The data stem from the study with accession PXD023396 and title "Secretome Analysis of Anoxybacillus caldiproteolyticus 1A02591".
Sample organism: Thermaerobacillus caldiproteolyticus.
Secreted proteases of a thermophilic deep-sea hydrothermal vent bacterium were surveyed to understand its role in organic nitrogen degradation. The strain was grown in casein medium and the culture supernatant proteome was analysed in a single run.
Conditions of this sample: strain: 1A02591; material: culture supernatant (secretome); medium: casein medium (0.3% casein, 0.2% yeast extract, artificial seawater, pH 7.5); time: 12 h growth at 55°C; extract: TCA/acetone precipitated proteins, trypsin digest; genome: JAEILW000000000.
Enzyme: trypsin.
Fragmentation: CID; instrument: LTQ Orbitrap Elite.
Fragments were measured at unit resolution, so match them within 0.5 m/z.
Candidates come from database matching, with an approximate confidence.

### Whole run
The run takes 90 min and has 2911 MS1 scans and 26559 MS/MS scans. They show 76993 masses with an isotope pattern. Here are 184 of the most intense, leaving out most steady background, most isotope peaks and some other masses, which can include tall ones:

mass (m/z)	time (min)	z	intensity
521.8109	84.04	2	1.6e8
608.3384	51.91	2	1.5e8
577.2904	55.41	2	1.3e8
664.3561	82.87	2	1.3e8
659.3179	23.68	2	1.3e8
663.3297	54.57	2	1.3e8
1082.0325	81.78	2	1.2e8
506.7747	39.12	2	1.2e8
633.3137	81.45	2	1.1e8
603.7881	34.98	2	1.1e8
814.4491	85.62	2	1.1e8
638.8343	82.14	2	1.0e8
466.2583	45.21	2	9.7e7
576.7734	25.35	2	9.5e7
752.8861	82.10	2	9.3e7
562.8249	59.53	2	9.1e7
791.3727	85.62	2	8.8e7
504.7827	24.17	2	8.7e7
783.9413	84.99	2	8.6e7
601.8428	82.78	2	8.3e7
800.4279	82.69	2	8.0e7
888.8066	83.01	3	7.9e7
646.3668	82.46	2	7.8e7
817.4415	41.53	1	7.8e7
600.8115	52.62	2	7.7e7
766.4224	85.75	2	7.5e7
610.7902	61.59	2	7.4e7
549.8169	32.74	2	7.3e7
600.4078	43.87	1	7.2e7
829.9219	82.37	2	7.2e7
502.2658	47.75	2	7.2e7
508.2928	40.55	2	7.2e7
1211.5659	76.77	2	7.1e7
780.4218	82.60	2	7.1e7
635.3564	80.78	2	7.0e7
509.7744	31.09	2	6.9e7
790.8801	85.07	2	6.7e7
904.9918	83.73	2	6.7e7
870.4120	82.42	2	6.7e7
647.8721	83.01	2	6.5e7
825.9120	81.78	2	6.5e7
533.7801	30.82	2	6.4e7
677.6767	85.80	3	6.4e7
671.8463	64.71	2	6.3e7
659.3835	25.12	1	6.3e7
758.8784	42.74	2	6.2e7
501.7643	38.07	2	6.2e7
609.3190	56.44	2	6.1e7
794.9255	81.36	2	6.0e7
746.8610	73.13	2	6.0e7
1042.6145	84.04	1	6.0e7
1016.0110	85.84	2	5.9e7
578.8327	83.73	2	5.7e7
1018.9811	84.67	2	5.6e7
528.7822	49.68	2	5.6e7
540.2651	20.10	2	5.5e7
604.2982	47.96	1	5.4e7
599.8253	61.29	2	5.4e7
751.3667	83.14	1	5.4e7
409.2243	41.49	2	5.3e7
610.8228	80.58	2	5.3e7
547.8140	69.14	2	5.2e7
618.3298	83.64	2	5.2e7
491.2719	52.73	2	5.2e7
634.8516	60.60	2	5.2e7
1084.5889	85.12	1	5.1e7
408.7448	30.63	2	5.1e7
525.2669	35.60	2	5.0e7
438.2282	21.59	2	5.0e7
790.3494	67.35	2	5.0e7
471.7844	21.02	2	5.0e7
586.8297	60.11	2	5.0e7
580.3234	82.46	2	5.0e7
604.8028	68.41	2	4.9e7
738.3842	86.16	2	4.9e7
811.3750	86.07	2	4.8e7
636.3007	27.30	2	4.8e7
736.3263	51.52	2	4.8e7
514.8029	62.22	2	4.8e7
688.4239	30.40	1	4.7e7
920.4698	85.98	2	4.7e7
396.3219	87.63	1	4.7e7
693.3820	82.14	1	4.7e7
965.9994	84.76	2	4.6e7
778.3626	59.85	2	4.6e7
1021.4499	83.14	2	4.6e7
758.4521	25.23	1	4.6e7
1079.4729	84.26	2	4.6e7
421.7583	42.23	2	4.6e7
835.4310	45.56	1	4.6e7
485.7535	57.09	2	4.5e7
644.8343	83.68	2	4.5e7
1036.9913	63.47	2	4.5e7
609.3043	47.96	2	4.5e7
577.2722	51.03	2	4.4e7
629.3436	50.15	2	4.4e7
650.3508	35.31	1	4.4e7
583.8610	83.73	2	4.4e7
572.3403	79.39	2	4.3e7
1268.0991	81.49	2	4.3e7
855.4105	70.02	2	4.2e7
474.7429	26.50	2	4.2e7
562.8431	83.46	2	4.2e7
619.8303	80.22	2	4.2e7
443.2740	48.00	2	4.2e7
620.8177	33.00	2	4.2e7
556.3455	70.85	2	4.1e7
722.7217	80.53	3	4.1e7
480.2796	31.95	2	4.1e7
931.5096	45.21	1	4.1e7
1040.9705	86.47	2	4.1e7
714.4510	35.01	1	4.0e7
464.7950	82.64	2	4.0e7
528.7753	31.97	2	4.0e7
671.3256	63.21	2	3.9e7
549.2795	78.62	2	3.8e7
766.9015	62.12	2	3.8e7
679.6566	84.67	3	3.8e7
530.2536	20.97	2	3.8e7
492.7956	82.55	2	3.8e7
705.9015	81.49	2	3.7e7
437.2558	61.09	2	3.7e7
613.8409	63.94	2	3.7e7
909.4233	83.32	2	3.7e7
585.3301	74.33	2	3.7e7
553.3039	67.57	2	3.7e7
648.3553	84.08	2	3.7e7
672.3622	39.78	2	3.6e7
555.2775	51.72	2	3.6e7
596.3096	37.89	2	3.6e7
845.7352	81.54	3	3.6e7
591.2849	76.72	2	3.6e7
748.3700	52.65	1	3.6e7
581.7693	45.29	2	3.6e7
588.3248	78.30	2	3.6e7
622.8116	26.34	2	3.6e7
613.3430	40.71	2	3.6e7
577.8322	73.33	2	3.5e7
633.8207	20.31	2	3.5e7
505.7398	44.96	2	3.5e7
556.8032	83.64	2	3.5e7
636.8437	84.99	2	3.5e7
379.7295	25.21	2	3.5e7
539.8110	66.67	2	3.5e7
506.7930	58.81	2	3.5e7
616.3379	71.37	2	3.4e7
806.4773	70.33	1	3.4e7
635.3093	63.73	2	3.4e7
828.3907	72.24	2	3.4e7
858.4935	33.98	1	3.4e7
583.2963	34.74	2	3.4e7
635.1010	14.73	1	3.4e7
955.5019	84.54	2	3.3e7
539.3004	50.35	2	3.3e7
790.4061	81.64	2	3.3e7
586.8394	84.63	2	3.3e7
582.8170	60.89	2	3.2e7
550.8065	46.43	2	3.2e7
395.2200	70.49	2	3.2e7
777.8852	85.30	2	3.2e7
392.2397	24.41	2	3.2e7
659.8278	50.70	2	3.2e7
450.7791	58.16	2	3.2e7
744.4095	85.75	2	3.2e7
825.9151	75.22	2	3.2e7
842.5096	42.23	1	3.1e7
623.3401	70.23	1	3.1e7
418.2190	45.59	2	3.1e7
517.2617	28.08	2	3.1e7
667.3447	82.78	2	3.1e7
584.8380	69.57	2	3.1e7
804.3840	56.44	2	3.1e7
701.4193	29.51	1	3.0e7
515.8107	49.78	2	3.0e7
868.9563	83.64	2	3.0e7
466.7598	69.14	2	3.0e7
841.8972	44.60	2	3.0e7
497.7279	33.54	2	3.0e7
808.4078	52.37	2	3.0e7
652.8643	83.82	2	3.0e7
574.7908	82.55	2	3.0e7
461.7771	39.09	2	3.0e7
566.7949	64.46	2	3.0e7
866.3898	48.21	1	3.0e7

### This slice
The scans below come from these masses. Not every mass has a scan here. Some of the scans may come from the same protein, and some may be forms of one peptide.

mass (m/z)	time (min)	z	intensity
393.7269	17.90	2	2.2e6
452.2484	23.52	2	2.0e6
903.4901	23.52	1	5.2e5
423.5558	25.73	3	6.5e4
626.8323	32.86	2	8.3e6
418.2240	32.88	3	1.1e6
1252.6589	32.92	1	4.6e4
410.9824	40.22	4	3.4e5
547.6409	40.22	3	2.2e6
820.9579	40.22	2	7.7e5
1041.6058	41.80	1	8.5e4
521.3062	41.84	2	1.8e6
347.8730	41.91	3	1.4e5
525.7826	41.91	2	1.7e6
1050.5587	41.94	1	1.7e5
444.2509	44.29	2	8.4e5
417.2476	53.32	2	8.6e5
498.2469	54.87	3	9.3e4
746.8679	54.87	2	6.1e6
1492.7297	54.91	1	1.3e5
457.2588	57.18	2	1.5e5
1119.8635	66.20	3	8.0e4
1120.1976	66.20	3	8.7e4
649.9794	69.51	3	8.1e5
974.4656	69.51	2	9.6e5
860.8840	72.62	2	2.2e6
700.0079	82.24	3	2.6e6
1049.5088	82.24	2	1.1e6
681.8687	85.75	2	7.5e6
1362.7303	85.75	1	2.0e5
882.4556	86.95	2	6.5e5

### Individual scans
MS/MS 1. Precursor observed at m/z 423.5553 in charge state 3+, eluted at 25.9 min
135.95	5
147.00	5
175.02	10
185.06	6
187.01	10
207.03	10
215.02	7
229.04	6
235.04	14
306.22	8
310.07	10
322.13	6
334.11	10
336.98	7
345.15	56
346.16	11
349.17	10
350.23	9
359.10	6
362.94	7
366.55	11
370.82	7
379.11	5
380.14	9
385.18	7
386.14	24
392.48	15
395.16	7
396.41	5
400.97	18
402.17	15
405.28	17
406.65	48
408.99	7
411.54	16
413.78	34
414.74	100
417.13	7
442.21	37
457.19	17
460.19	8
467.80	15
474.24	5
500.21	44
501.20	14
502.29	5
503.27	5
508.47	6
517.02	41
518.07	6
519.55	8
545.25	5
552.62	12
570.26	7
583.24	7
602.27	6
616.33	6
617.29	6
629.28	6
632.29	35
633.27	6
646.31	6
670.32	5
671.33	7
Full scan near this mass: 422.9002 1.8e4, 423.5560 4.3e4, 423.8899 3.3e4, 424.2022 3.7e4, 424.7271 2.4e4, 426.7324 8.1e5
Peptide: RPGSM[Oxidation]GPIAPNR (confidence 90%); or RP[Oxidation]GSMGPIAPNR (confidence 5%)
Positional isomers that this scan does not fully resolve.
Fragments explained for the first candidate:
175.02	y1
386.14	y3
457.19	y4
570.26	y5
334.11	y6++
545.25	b5
602.27	b6
406.65	b8++
442.21	b9++
380.14	b4-H2O

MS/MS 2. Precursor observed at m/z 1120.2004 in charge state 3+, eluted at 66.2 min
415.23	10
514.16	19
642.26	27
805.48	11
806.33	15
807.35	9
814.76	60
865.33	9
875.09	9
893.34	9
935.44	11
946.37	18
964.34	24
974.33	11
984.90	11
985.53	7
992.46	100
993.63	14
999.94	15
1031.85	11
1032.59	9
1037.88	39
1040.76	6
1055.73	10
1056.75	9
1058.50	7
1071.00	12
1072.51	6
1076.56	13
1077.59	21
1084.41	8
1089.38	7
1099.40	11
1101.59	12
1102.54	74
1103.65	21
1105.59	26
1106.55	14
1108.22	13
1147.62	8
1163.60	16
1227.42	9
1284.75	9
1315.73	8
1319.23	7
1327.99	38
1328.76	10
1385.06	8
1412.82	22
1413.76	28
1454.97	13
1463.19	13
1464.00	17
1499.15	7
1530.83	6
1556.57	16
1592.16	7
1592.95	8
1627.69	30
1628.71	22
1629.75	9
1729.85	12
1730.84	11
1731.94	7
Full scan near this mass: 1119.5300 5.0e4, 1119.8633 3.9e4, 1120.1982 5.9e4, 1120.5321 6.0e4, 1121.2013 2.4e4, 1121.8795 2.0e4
Peptide: FVNATGLSNKDLQGFHPGGTNEHEENVMSAR as its M+2 isotope (confidence 85%); or FVNATGLSNKDLQGFHPGGTN[Deamidated]EHEENVMSAR as its M+1 isotope (confidence 10%)
The 1 Da shift has two readings: isotope or deamidation.
Fragments explained for the first candidate:
806.33	y7
935.44	y8
1072.51	y9
1315.73	y11
1530.83	y14
1627.69	y15
814.76	y15++
984.90	y18++
1105.59	y20++
1227.42	y22++
1327.99	y24++
1412.82	y26++
1463.19	y27++
1499.15	y28++
1032.59	b10
1147.62	b11
1592.95	b15
1729.85	b16
865.33	b16++
1556.57	b29++
1592.16	b30++
805.48	y15-H2O++
415.23	b4-NH3
1037.88	b29+++ or y29+++
807.35	y7 M+1
1628.71	y15 M+1
1730.84	b16 M+1

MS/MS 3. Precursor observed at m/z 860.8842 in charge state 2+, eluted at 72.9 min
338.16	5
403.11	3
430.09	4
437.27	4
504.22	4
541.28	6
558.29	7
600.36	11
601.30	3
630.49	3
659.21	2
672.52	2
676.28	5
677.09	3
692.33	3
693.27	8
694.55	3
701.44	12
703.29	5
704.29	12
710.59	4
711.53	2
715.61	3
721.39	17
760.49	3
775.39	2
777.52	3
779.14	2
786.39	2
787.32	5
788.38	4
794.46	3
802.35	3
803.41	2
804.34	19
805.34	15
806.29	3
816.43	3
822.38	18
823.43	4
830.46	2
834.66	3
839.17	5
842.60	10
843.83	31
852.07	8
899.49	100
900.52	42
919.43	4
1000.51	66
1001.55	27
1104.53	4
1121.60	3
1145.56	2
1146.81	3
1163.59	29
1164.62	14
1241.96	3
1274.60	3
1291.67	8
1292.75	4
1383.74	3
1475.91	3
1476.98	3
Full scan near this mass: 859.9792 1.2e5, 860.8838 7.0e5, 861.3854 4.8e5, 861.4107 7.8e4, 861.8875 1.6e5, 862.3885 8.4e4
Peptide: WDQQYTPSDYVYR (confidence 99%)
Peaks accounted for:
338.16	y2
437.27	y3
600.36	y4
802.35	y6
899.49	y7
1000.51	y8
1163.59	y9
1291.67	y10
430.09	b3
558.29	b4
721.39	b5
822.38	b6
919.43	b7
1121.60	b9
1383.74	b11
1145.56	y9-H2O
1274.60	y10-NH3
701.44	y11-H2O++
541.28	b4-NH3
703.29	b5-H2O
704.29	b5-NH3
804.34	b6-H2O
1104.53	b9-NH3
693.27	a5
852.07	precursor-H2O++
601.30	y4 M+1
823.43	b6 M+1
900.52	y7 M+1
1001.55	y8 M+1
1164.62	y9 M+1
1292.75	y10 M+1

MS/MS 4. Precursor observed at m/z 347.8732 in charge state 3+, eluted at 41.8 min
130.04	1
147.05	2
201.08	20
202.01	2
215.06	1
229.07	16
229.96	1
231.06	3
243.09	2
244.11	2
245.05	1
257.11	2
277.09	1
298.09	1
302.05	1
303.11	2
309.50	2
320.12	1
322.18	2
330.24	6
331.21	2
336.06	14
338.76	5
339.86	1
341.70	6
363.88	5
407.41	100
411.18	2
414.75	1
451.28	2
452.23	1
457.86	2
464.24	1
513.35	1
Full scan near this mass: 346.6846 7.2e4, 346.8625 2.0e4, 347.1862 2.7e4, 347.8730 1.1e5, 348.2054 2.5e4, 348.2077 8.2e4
Peptide: DLSNVPLRK (confidence 90%)
Peaks accounted for:
363.88	y6++
407.41	y7++
229.07	b2
201.08	a2

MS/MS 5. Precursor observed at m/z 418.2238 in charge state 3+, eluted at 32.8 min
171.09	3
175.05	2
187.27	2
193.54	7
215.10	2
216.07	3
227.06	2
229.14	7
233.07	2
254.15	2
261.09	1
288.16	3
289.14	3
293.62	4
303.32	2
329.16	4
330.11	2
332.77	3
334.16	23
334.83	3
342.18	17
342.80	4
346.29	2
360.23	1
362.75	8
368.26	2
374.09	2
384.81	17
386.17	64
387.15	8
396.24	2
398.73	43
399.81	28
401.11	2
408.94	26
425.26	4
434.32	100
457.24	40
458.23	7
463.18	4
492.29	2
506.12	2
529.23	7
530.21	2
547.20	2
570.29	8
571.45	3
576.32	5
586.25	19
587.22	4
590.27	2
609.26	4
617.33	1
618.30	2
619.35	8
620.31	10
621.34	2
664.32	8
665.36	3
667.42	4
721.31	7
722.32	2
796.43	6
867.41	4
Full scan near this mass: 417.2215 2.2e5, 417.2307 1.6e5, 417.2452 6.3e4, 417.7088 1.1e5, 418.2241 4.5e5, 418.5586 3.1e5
Compared with scan 1, the neutral mass is about 15.99 Da lighter. The peaks in common include scan 1's y3, y4, y5 and y6++. Shifted by that mass, divided by the ion's charge: scan 1's b5 to 529.23, b6 to 586.25, b8++ to 398.73, b9++ to 434.32.
Peptide: RPGSMGPIAPNR (confidence 99%)
Peaks accounted for:
386.17	y3
193.54	y3++
457.24	y4
229.14	y4++
570.29	y5
667.42	y6
334.16	y6++
362.75	y7++
254.15	b2
529.23	b5
586.25	b6
293.62	b6++
342.18	b7++
796.43	b8
398.73	b8++
867.41	b9
434.32	b9++
387.15	y3 M+1
458.23	y4 M+1
530.21	b5 M+1
571.45	y5 M+1
587.22	b6 M+1

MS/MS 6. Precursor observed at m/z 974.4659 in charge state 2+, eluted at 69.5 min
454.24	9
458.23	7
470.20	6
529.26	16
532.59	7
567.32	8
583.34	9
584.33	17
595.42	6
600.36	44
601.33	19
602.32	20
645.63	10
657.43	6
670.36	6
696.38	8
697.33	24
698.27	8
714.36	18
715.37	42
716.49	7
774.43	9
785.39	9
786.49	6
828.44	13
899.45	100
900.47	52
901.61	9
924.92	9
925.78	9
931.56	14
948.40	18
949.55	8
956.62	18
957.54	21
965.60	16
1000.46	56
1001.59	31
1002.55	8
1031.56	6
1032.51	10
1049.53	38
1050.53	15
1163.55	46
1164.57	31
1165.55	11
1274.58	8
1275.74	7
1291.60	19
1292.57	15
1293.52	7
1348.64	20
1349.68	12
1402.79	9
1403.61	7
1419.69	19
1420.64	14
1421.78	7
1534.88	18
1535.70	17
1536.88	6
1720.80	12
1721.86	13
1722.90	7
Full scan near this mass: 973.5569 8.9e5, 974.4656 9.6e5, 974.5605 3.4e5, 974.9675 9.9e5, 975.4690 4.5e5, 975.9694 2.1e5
Against scan 3, the neutral mass is about 227.16 Da heavier. Recurring here: scan 3's y4, y7, y8, y9 and y10. Moved by the same mass: that scan's b3 to 657.43 (b5 here), b4 to 785.39 (b6 here), b5 to 948.40 (b7 here), b6 to 1049.53 (b8 here), b9 to 1348.64 (b11 here).
Peptide: VKWDQQYTPSDYVYR (confidence 99%)
Peaks accounted for:
600.36	y4
715.37	y5
899.45	y7
1000.46	y8
1163.55	y9
1291.60	y10
1419.69	y11
1720.80	y13
924.92	y14++
529.26	b4
657.43	b5
785.39	b6
948.40	b7
1049.53	b8
1348.64	b11
583.34	y4-NH3
697.33	y5-H2O
1274.58	y10-NH3
1031.56	b8-H2O
1032.51	b8-NH3
965.60	precursor-H2O++
601.33	y4 M+1
698.27	y5-H2O M+1
716.49	y5 M+1
786.49	b6 M+1
900.47	y7 M+1
949.55	b7 M+1
1001.59	y8 M+1
1050.53	b8 M+1
1164.57	y9 M+1
1275.74	y10-NH3 M+1
1292.57	y10 M+1
1349.68	b11 M+1
1420.64	y11 M+1
1721.86	y13 M+1

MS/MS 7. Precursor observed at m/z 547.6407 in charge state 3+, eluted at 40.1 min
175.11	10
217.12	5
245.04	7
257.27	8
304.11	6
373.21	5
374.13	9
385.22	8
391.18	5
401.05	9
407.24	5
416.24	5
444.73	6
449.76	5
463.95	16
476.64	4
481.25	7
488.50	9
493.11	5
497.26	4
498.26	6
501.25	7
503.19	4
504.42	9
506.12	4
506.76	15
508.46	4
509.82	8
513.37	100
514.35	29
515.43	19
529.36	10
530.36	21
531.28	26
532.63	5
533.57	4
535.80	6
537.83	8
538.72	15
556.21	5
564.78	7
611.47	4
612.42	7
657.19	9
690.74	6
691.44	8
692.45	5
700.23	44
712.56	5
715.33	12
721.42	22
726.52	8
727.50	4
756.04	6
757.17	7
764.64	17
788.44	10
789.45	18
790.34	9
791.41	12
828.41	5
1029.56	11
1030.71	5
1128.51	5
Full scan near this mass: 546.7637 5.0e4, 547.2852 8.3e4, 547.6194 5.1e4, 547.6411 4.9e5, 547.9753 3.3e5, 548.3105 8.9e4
Peptide: LSQDRDLSNVPLRK (confidence 99%)
Peaks accounted for:
513.37	y4
257.27	y4++
612.42	y5
726.52	y6
407.24	y7++
463.95	y8++
657.19	y11++
764.64	y13++
715.33	b6
828.41	b7
1029.56	b9
1128.51	b10
564.78	b10++
514.35	y4 M+1
727.50	y6 M+1
1030.71	b9 M+1

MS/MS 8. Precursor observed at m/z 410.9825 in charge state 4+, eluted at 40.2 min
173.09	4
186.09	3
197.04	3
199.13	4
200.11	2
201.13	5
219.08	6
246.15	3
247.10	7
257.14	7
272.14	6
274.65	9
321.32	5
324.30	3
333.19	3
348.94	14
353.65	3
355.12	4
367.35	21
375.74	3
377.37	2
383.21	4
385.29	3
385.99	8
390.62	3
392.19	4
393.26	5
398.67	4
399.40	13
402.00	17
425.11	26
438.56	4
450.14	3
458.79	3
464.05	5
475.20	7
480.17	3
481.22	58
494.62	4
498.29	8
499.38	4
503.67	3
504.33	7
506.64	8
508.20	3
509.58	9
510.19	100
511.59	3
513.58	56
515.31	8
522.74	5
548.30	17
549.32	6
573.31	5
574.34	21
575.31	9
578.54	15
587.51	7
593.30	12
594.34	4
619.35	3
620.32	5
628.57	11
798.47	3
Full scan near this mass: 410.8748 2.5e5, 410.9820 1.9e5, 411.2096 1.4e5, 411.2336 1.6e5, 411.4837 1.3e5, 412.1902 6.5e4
Peptide: LSQDRDLSNVPLRK (confidence 90%)
Peaks accounted for:
513.58	y4
481.22	y12+++
510.19	y13+++
201.13	b2
173.09	a2

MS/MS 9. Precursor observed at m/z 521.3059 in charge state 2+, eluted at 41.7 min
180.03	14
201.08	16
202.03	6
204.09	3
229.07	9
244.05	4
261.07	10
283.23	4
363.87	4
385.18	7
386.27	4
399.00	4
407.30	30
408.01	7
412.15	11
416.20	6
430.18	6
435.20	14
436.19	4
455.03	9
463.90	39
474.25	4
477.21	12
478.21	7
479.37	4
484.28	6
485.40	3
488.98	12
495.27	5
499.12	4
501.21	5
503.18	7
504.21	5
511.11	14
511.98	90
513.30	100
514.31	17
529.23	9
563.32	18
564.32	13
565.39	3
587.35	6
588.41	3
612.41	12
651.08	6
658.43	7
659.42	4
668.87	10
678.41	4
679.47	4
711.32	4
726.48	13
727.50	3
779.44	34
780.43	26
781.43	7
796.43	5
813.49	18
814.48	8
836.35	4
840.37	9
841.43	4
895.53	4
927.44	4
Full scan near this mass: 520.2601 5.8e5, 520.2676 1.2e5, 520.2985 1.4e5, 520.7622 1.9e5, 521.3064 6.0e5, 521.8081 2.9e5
Relative to scan 7, the neutral mass is about 599.30 Da lighter. Shared peaks include scan 7's y4, y5, y6, y7++ and y8++. Moved by the same mass: that scan's b7 to 229.07 (b2 here), b9 to 430.18 (b4 here), b10 to 529.23 (b5 here).
Peptide: DLSNVPLRK (confidence 99%)
Peaks accounted for:
416.20	y3
513.30	y4
612.41	y5
726.48	y6
813.49	y7
407.30	y7++
463.90	y8++
229.07	b2
430.18	b4
529.23	b5
895.53	b8
495.27	y4-H2O
796.43	y7-NH3
412.15	b4-H2O
201.08	a2
501.21	a5
511.98	precursor-H2O++
514.31	y4 M+1
727.50	y6 M+1
814.48	y7 M+1

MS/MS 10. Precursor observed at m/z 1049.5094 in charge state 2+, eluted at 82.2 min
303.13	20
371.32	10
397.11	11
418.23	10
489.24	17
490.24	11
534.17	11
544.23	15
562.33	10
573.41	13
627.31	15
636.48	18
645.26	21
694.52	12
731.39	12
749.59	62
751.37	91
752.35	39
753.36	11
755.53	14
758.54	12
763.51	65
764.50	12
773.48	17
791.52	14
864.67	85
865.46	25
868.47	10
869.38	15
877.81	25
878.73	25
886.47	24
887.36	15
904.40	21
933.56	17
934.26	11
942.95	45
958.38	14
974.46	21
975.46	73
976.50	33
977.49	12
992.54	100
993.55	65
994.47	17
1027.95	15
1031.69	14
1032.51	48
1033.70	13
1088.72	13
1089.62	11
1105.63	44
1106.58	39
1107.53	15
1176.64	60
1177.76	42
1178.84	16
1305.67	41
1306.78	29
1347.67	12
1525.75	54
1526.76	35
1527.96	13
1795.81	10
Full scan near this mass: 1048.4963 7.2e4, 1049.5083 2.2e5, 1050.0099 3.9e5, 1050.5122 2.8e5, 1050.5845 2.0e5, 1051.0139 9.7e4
Peptide: TIENDGYEAIQLGFEDKR (confidence 99%)
Peaks accounted for:
303.13	y2
418.23	y3
751.37	y6
864.67	y7
992.54	y8
1105.63	y9
1176.64	y10
1305.67	y11
1525.75	y13
763.51	y13++
573.41	b5
1347.67	b12
1795.81	b16
974.46	y8-H2O
933.56	y16-H2O++
904.40	b8-H2O
975.46	b9-H2O or y8-NH3
752.35	y6 M+1
993.55	y8 M+1
1177.76	y10 M+1
1306.78	y11 M+1
1526.76	y13 M+1

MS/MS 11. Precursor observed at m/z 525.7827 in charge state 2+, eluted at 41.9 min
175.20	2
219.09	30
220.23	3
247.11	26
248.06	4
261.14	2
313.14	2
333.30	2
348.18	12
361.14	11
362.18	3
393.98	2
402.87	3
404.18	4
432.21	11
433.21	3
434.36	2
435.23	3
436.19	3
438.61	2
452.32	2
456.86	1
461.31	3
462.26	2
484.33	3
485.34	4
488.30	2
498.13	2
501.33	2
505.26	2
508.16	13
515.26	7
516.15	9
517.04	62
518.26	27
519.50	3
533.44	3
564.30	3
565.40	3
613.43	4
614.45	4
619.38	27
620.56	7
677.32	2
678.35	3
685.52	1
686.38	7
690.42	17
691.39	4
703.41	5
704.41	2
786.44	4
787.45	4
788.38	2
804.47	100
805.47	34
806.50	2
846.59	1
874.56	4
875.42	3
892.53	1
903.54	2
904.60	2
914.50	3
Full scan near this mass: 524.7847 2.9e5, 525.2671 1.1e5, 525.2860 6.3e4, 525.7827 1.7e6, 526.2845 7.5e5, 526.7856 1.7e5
Peptide: FVNATGLSNK (confidence 99%)
Peaks accounted for:
261.14	y2
348.18	y3
461.31	y4
518.26	y5
619.38	y6
690.42	y7
804.47	y8
903.54	y9
247.11	b2
361.14	b3
432.21	b4
703.41	b7
786.44	y8-H2O
515.26	b5-H2O
516.15	b5-NH3
686.38	b7-NH3
219.09	a2
333.30	a3
404.18	a4
505.26	a5
517.04	precursor-H2O++
362.18	b3 M+1
433.21	b4 M+1
620.56	y6 M+1
691.39	y7 M+1
704.41	b7 M+1
805.47	y8 M+1

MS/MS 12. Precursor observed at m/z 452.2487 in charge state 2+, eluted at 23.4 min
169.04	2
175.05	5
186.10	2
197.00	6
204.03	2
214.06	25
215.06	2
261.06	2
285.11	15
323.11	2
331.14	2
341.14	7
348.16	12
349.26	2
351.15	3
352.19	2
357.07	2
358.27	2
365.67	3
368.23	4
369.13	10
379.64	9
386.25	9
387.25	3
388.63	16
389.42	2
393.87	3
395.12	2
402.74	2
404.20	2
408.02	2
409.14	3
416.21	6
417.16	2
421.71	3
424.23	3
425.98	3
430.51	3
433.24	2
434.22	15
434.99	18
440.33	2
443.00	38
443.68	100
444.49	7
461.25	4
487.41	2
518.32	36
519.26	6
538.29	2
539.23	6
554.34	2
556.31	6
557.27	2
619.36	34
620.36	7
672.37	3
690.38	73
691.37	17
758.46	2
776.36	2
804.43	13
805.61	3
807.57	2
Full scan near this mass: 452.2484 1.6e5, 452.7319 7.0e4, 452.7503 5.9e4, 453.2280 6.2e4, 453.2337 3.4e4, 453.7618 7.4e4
Relative to scan 11, this peptide measures about 147.07 Da lighter. Recurring here: scan 11's y2, y3, y4, y5, y6, y7 and y8. Moved by the same mass: scan 11's b3 to 214.06 (b2 here), b4 to 285.11 (b3 here), b7 to 556.31 (b6 here).
Peptide: VNATGLSNK (confidence 99%)
Peaks accounted for:
261.06	y2
348.16	y3
461.25	y4
518.32	y5
619.36	y6
690.38	y7
804.43	y8
402.74	y8++
214.06	b2
285.11	b3
386.25	b4
556.31	b6
672.37	y7-H2O
197.00	b2-NH3
368.23	b4-H2O
369.13	b4-NH3
539.23	b6-NH3
443.68	precursor-H2O++
387.25	b4 M+1
519.26	y5 M+1
557.27	b6 M+1
620.36	y6 M+1
691.37	y7 M+1
805.61	y8 M+1

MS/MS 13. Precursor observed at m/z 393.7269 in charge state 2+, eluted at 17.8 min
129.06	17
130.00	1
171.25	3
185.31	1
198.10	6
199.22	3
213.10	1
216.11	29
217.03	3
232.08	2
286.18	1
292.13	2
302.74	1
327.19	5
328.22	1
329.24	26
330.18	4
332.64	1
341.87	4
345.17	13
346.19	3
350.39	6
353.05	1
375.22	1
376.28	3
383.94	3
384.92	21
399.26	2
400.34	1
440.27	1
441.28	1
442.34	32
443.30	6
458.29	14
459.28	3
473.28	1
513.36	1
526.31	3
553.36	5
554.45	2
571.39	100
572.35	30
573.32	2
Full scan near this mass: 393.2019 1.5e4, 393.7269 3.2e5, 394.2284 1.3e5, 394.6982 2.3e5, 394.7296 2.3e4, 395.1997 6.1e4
Peptide: SKELPGR (confidence 99%)
Peaks accounted for:
232.08	y2
329.24	y3
442.34	y4
571.39	y5
350.39	y6++
216.11	b2
345.17	b3
458.29	b4
553.36	y5-H2O
198.10	b2-H2O
327.19	b3-H2O
384.92	precursor-H2O++
443.30	y4 M+1
459.28	b4 M+1
554.45	y5-H2O M+1
572.35	y5 M+1

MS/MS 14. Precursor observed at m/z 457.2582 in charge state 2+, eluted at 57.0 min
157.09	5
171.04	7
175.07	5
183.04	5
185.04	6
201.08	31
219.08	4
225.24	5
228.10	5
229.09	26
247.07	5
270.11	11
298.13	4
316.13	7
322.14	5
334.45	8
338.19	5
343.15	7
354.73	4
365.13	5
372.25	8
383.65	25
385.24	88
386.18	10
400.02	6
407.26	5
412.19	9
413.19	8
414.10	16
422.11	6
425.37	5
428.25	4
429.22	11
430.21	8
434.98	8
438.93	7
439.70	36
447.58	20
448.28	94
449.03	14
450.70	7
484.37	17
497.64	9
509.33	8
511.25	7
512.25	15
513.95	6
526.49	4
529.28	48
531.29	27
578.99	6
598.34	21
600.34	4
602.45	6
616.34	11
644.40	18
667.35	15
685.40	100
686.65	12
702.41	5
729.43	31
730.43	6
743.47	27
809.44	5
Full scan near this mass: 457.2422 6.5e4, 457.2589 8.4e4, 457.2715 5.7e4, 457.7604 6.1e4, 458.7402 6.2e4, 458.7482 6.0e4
Compared with scan 9, this peptide measures about 128.10 Da lighter. Recurring here: that scan's b2, b4 and b5. Shifted by that mass: scan 9's y4 to 385.24 (y3 here), y5 to 484.37 (y4 here), y6 to 598.34 (y5 here), y7 to 685.40 (y6 here).
Peptide: DLSNVPLR (confidence 99%)
Peaks accounted for:
175.07	y1
385.24	y3
484.37	y4
598.34	y5
685.40	y6
229.09	b2
316.13	b3
430.21	b4
529.28	b5
157.09	y1-H2O
270.11	y2-H2O
667.35	y6-H2O
298.13	b3-H2O
412.19	b4-H2O
511.25	b5-H2O
512.25	b5-NH3
201.08	a2
448.28	precursor-H2O++
386.18	y3 M+1

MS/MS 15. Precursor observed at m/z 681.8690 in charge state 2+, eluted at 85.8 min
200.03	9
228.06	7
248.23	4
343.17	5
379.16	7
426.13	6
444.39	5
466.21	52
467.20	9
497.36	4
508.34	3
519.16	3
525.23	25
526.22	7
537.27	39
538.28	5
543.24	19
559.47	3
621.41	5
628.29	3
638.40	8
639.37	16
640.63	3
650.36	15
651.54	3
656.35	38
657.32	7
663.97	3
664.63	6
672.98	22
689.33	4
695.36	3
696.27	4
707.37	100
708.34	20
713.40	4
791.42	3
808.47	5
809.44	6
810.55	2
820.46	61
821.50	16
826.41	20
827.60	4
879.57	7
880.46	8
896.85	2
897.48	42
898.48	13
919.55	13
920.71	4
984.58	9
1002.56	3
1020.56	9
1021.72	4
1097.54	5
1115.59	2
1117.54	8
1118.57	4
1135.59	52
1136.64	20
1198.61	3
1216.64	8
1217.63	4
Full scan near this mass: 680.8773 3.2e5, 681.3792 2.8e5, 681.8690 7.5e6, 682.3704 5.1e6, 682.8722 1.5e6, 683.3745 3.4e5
Peptide: NIDTVLGIASMTK (confidence 99%)
Peaks accounted for:
248.23	y2
379.16	y3
466.21	y4
537.27	y5
650.36	y6
707.37	y7
820.46	y8
919.55	y9
1020.56	y10
1135.59	y11
228.06	b2
343.17	b3
543.24	b5
656.35	b6
713.40	b7
826.41	b8
897.48	b9
984.58	b10
1115.59	b11
1216.64	b12
519.16	y5-H2O
689.33	y7-H2O
1002.56	y10-H2O
1117.54	y11-H2O
426.13	b4-H2O
525.23	b5-H2O
638.40	b6-H2O
639.37	b6-NH3
695.36	b7-H2O
696.27	b7-NH3
808.47	b8-H2O
809.44	b8-NH3
879.57	b9-H2O
880.46	b9-NH3
1097.54	b11-H2O
1198.61	b12-H2O
200.03	a2
672.98	precursor-H2O++
467.20	y4 M+1
538.28	y5 M+1
651.54	y6 M+1
657.32	b6 M+1
708.34	y7 M+1
810.55	b8-NH3 M+1
821.50	y8 M+1
827.60	b8 M+1
898.48	b9 M+1
920.71	y9 M+1
1021.72	y10 M+1
1136.64	y11 M+1
1217.63	b12 M+1

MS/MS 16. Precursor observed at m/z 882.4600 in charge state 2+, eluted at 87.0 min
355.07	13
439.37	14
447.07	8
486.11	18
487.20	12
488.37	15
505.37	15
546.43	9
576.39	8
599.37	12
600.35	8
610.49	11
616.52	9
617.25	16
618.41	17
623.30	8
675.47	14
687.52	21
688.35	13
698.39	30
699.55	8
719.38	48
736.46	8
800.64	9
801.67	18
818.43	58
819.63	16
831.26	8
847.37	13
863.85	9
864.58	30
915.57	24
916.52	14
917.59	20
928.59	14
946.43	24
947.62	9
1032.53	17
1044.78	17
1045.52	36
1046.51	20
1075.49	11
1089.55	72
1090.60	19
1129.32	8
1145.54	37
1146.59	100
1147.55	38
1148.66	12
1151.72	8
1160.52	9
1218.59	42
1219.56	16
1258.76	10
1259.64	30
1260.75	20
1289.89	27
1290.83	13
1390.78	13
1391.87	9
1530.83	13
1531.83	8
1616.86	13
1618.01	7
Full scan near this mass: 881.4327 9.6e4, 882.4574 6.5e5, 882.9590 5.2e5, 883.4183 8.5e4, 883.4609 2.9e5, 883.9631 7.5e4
Peptide: VDIFAEGDVVDVTGISK (confidence 99%)
Peaks accounted for:
505.37	y5
719.38	y7
818.43	y8
917.59	y9
1032.53	y10
1089.55	y11
1218.59	y12
847.37	b8
946.43	b9
1045.52	b10
1160.52	b11
1259.64	b12
1530.83	b15
947.62	b9 M+1
1046.51	b10 M+1
1090.60	y11 M+1
1219.56	y12 M+1
1260.75	b12 M+1

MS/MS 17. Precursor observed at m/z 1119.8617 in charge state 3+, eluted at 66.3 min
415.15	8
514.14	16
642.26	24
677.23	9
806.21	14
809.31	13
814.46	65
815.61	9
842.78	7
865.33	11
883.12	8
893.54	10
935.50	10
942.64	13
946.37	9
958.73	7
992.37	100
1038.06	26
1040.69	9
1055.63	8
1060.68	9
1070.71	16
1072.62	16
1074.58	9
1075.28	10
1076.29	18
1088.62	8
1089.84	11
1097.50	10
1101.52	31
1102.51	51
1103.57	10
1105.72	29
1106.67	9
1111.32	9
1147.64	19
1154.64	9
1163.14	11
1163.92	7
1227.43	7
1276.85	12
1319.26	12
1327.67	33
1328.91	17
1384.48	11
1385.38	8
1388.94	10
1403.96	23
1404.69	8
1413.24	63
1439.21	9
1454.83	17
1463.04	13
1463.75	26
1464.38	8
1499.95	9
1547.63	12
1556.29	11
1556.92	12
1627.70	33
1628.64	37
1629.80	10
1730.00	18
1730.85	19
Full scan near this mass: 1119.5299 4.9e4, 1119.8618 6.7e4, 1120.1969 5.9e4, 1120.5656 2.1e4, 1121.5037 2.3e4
Peptide: FVNATGLSNKDLQGFHPGGTNEHEENVMSAR as its M+1 isotope (confidence 65%); or FVNATGLSNKDLQGFHPGGTN[Deamidated]EHEENVMSAR (confidence 20%)
The 1 Da shift has two readings: isotope or deamidation.
Fragments explained for the first candidate:
677.23	y6
935.50	y8
1072.62	y9
1627.70	y15
814.46	y15++
883.12	y16++
1105.72	y20++
1163.14	y21++
1227.43	y22++
1327.67	y24++
1384.48	y25++
1463.04	y27++
1147.64	b11
1730.00	b16
865.33	b16++
942.64	b18++
415.15	b4-NH3
806.21	y7 or y15-NH3++
1388.94	b13 or b26-H2O++
1628.64	y15 M+1
1730.85	b16 M+1

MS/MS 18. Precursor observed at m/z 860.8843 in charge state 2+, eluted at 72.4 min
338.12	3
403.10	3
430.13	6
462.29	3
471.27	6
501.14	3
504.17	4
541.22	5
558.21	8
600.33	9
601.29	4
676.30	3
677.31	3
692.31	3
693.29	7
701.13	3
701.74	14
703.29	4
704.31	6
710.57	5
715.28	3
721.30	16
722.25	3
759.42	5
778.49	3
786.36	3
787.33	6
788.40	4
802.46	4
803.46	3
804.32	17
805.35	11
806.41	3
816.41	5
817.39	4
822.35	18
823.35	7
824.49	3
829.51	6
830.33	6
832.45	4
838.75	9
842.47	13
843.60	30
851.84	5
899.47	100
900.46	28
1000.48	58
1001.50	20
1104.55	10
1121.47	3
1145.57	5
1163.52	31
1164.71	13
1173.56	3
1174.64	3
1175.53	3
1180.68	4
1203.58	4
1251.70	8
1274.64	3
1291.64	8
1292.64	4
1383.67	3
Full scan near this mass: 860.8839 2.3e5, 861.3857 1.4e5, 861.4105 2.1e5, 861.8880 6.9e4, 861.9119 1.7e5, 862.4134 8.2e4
Same precursor as scan 3. The peaks in common include scan 3's b11, y2, y4, y6, y7, y8, y9 and y10.
Peptide: WDQQYTPSDYVYR (confidence 99%)
Peaks accounted for:
338.12	y2
600.33	y4
715.28	y5
802.46	y6
899.47	y7
1000.48	y8
1163.52	y9
1291.64	y10
430.13	b3
558.21	b4
721.30	b5
822.35	b6
1121.47	b9
1383.67	b11
1145.57	y9-H2O
1274.64	y10-NH3
541.22	b4-NH3
703.29	b5-H2O
704.31	b5-NH3
804.32	b6-H2O
1104.55	b9-NH3
693.29	a5
851.84	precursor-H2O++
601.29	y4 M+1
722.25	b5 M+1
803.46	y6 M+1
823.35	b6 M+1
900.46	y7 M+1
1001.50	y8 M+1
1164.71	y9 M+1
1292.64	y10 M+1

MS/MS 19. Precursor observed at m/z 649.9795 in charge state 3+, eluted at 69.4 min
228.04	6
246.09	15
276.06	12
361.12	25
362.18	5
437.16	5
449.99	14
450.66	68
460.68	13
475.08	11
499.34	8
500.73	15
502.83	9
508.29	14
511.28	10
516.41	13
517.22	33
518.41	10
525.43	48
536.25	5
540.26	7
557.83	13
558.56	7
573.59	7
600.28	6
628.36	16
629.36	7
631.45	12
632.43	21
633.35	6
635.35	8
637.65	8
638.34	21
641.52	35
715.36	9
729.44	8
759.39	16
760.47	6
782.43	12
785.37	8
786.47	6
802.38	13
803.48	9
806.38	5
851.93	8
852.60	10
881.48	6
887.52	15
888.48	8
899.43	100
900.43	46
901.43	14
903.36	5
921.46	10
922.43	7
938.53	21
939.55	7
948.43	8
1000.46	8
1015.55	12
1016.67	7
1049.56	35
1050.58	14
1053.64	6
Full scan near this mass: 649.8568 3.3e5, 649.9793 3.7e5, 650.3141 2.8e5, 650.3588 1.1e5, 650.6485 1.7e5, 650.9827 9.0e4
Same neutral mass as scan 6, in a different charge state and at about the same time. Recurring here: scan 6's b7, b8, y4, y5, y7 and y8.
Peptide: VKWDQQYTPSDYVYR (confidence 99%)
Peaks accounted for:
437.16	y3
600.28	y4
715.36	y5
802.38	y6
899.43	y7
450.66	y7++
1000.46	y8
500.73	y8++
228.04	b2
948.43	b7
475.08	b7++
1049.56	b8
525.43	b8++
887.52	b14++
881.48	y7-H2O
511.28	b4-H2O
516.41	b8-H2O++
900.43	y7 M+1
1050.58	b8 M+1

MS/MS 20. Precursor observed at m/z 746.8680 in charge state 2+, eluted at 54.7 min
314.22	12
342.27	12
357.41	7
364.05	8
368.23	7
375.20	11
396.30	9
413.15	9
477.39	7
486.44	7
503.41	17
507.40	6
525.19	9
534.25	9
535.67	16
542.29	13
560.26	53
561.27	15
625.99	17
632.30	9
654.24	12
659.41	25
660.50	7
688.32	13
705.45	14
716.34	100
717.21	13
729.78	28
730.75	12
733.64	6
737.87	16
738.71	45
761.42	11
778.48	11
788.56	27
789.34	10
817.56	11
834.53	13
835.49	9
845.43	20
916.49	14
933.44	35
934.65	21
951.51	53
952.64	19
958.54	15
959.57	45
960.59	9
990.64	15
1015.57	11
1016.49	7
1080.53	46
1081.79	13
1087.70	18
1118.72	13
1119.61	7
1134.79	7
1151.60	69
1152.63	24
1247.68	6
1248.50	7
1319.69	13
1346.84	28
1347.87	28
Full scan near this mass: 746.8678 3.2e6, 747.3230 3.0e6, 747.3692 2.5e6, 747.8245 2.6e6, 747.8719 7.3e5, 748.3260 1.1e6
Peptide: GANVAEYEVGQEVK (confidence 99%)
Peaks accounted for:
375.20	y3
503.41	y4
560.26	y5
659.41	y6
788.56	y7
951.51	y8
1080.53	y9
1151.60	y10
625.99	y11++
342.27	b4
413.15	b5
542.29	b6
705.45	b7
834.53	b8
933.44	b9
990.64	b10
1118.72	b11
1247.68	b12
357.41	y3-H2O
486.44	y4-NH3
396.30	b5-NH3
525.19	b6-NH3
688.32	b7-NH3
916.49	b9-NH3
314.22	a4
1346.84	b13 or y12-H2O
737.87	precursor-H2O++
738.71	precursor-NH3++
561.27	y5 M+1
660.50	y6 M+1
835.49	b8 M+1
952.64	y8 M+1
1119.61	b11 M+1
1152.63	y10 M+1

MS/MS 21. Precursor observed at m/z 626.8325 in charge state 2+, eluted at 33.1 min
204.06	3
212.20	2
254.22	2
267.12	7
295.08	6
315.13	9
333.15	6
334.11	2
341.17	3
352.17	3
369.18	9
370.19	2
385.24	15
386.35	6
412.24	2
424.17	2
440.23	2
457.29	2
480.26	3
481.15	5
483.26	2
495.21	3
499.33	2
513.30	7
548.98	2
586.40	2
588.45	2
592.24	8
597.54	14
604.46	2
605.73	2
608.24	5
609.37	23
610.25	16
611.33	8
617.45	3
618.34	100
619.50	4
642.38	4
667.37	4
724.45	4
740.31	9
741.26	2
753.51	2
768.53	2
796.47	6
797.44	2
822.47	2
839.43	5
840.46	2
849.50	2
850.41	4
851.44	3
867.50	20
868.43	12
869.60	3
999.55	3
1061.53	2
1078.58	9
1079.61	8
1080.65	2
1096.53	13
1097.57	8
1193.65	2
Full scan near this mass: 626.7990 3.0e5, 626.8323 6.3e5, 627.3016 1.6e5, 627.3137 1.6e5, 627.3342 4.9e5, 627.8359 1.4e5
The same neutral mass as scan 5, at another charge and at about the same time. Recurring here: that scan's b2, b6, b8, b9, y4 and y6.
Peptide: RPGSMGPIAPNR (confidence 99%)
Peaks accounted for:
457.29	y4
667.37	y6
724.45	y7
999.55	y10
1096.53	y11
548.98	y11++
254.22	b2
586.40	b6
796.47	b8
867.50	b9
1078.58	b11
369.18	y3-NH3
440.23	y4-NH3
849.50	b9-H2O
850.41	b9-NH3
1061.53	b11-NH3
768.53	a8
797.44	b8 M+1
868.43	b9 M+1
1097.57	y11 M+1

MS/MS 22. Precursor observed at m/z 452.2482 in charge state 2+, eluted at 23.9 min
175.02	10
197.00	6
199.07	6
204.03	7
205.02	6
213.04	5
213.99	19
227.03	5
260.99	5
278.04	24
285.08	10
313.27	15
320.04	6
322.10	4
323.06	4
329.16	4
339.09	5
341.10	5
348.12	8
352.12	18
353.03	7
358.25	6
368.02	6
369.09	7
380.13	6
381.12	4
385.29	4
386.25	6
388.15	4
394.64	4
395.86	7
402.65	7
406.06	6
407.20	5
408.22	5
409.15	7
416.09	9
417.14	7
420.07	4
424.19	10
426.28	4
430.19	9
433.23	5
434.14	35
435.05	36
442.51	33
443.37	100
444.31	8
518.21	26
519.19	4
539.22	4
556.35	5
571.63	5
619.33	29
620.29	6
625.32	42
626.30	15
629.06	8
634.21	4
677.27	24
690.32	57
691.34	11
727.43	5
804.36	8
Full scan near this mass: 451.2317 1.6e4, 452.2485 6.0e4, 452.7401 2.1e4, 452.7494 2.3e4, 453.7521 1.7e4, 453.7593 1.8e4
The same precursor as scan 12. The peaks in common include scan 12's b3, b4, b6, y3, y5, y6, y7 and y8.
Peptide: VNATGLSNK (confidence 99%)
Peaks accounted for:
348.12	y3
518.21	y5
619.33	y6
690.32	y7
804.36	y8
213.99	b2
285.08	b3
386.25	b4
556.35	b6
197.00	b2-NH3
369.09	b4-NH3
539.22	b6-NH3
625.32	b7-H2O
443.37	precursor-H2O++
519.19	y5 M+1
620.29	y6 M+1
691.34	y7 M+1

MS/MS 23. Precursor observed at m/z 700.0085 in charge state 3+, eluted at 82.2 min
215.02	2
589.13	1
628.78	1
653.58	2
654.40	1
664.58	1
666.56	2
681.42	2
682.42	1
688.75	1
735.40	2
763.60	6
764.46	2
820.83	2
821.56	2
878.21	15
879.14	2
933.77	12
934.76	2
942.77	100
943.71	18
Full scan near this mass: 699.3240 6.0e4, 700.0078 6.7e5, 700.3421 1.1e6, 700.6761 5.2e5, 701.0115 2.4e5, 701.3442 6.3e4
Peptide: TIENDGYEAIQLGFEDKR (confidence 90%)
Peaks accounted for:
763.60	y13++
820.83	y14++
878.21	y15++
942.77	y16++
933.77	y16-H2O++

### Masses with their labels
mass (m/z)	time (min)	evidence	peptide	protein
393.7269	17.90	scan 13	SKELPGR	rplC
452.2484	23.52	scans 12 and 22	VNATGLSNK	serine-type D-Ala-D-Ala carboxypeptidase (A0A7V9ZA98)
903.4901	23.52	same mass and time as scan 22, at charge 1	VNATGLSNK	serine-type D-Ala-D-Ala carboxypeptidase (A0A7V9ZA98)
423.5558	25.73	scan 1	RPGSM[Oxidation]GPIAPNR (site uncertain)	rplC
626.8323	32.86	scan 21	RPGSMGPIAPNR	rplC
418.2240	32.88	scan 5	RPGSMGPIAPNR	rplC
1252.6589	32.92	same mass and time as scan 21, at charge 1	RPGSMGPIAPNR	rplC
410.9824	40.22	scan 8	LSQDRDLSNVPLRK	serine-type D-Ala-D-Ala carboxypeptidase (A0A7V9ZA98)
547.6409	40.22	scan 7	LSQDRDLSNVPLRK	serine-type D-Ala-D-Ala carboxypeptidase (A0A7V9ZA98)
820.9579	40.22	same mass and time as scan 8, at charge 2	LSQDRDLSNVPLRK	serine-type D-Ala-D-Ala carboxypeptidase (A0A7V9ZA98)
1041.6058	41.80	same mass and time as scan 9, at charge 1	DLSNVPLRK	serine-type D-Ala-D-Ala carboxypeptidase (A0A7V9ZA98)
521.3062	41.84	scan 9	DLSNVPLRK	serine-type D-Ala-D-Ala carboxypeptidase (A0A7V9ZA98)
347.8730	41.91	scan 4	DLSNVPLRK	serine-type D-Ala-D-Ala carboxypeptidase (A0A7V9ZA98)
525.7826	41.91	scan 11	FVNATGLSNK	serine-type D-Ala-D-Ala carboxypeptidase (A0A7V9ZA98)
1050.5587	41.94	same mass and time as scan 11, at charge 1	FVNATGLSNK	serine-type D-Ala-D-Ala carboxypeptidase (A0A7V9ZA98)
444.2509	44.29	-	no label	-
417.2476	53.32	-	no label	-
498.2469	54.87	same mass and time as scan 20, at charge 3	GANVAEYEVGQEVK	rplC
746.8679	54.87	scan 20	GANVAEYEVGQEVK	rplC
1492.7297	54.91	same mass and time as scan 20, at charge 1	GANVAEYEVGQEVK	rplC
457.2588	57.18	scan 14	DLSNVPLR	serine-type D-Ala-D-Ala carboxypeptidase (A0A7V9ZA98)
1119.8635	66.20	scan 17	FVNATGLSNKDLQGFHPGGTNEHEENVMSAR as its M+1 isotope (uncertain)	serine-type D-Ala-D-Ala carboxypeptidase (A0A7V9ZA98)
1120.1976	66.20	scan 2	FVNATGLSNKDLQGFHPGGTNEHEENVMSAR as its M+2 isotope	serine-type D-Ala-D-Ala carboxypeptidase (A0A7V9ZA98)
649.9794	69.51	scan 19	VKWDQQYTPSDYVYR	serine-type D-Ala-D-Ala carboxypeptidase (A0A7V9ZA98)
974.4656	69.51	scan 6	VKWDQQYTPSDYVYR	serine-type D-Ala-D-Ala carboxypeptidase (A0A7V9ZA98)
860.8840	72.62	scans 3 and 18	WDQQYTPSDYVYR	serine-type D-Ala-D-Ala carboxypeptidase (A0A7V9ZA98)
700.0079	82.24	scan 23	TIENDGYEAIQLGFEDKR	rplC
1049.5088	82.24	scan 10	TIENDGYEAIQLGFEDKR	rplC
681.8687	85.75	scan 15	NIDTVLGIASMTK	serine-type D-Ala-D-Ala carboxypeptidase (A0A7V9ZA98)
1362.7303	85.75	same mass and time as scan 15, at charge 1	NIDTVLGIASMTK	serine-type D-Ala-D-Ala carboxypeptidase (A0A7V9ZA98)
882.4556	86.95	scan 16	VDIFAEGDVVDVTGISK	rplC

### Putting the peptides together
- Scans 1, 5, 10, 13, 16, 20, 21 and 23: 5 peptides of Large ribosomal subunit protein uL3 (rplC, A0A7V9ZA23, Thermaerobacillus caldiproteolyticus). These scans cover residues 40-57, 85-115, 142-153 and 157-163 of its 211 residues.
- Scans 2, 3, 4, 6, 7, 8, 9, 11, 12, 14, 15, 17, 18, 19 and 22: 9 peptides of serine-type D-Ala-D-Ala carboxypeptidase (HNR31_003774, A0A7V9ZA98, Thermaerobacillus caldiproteolyticus). These scans cover residues 57-69, 85-113 and 167-197 of its 451 residues.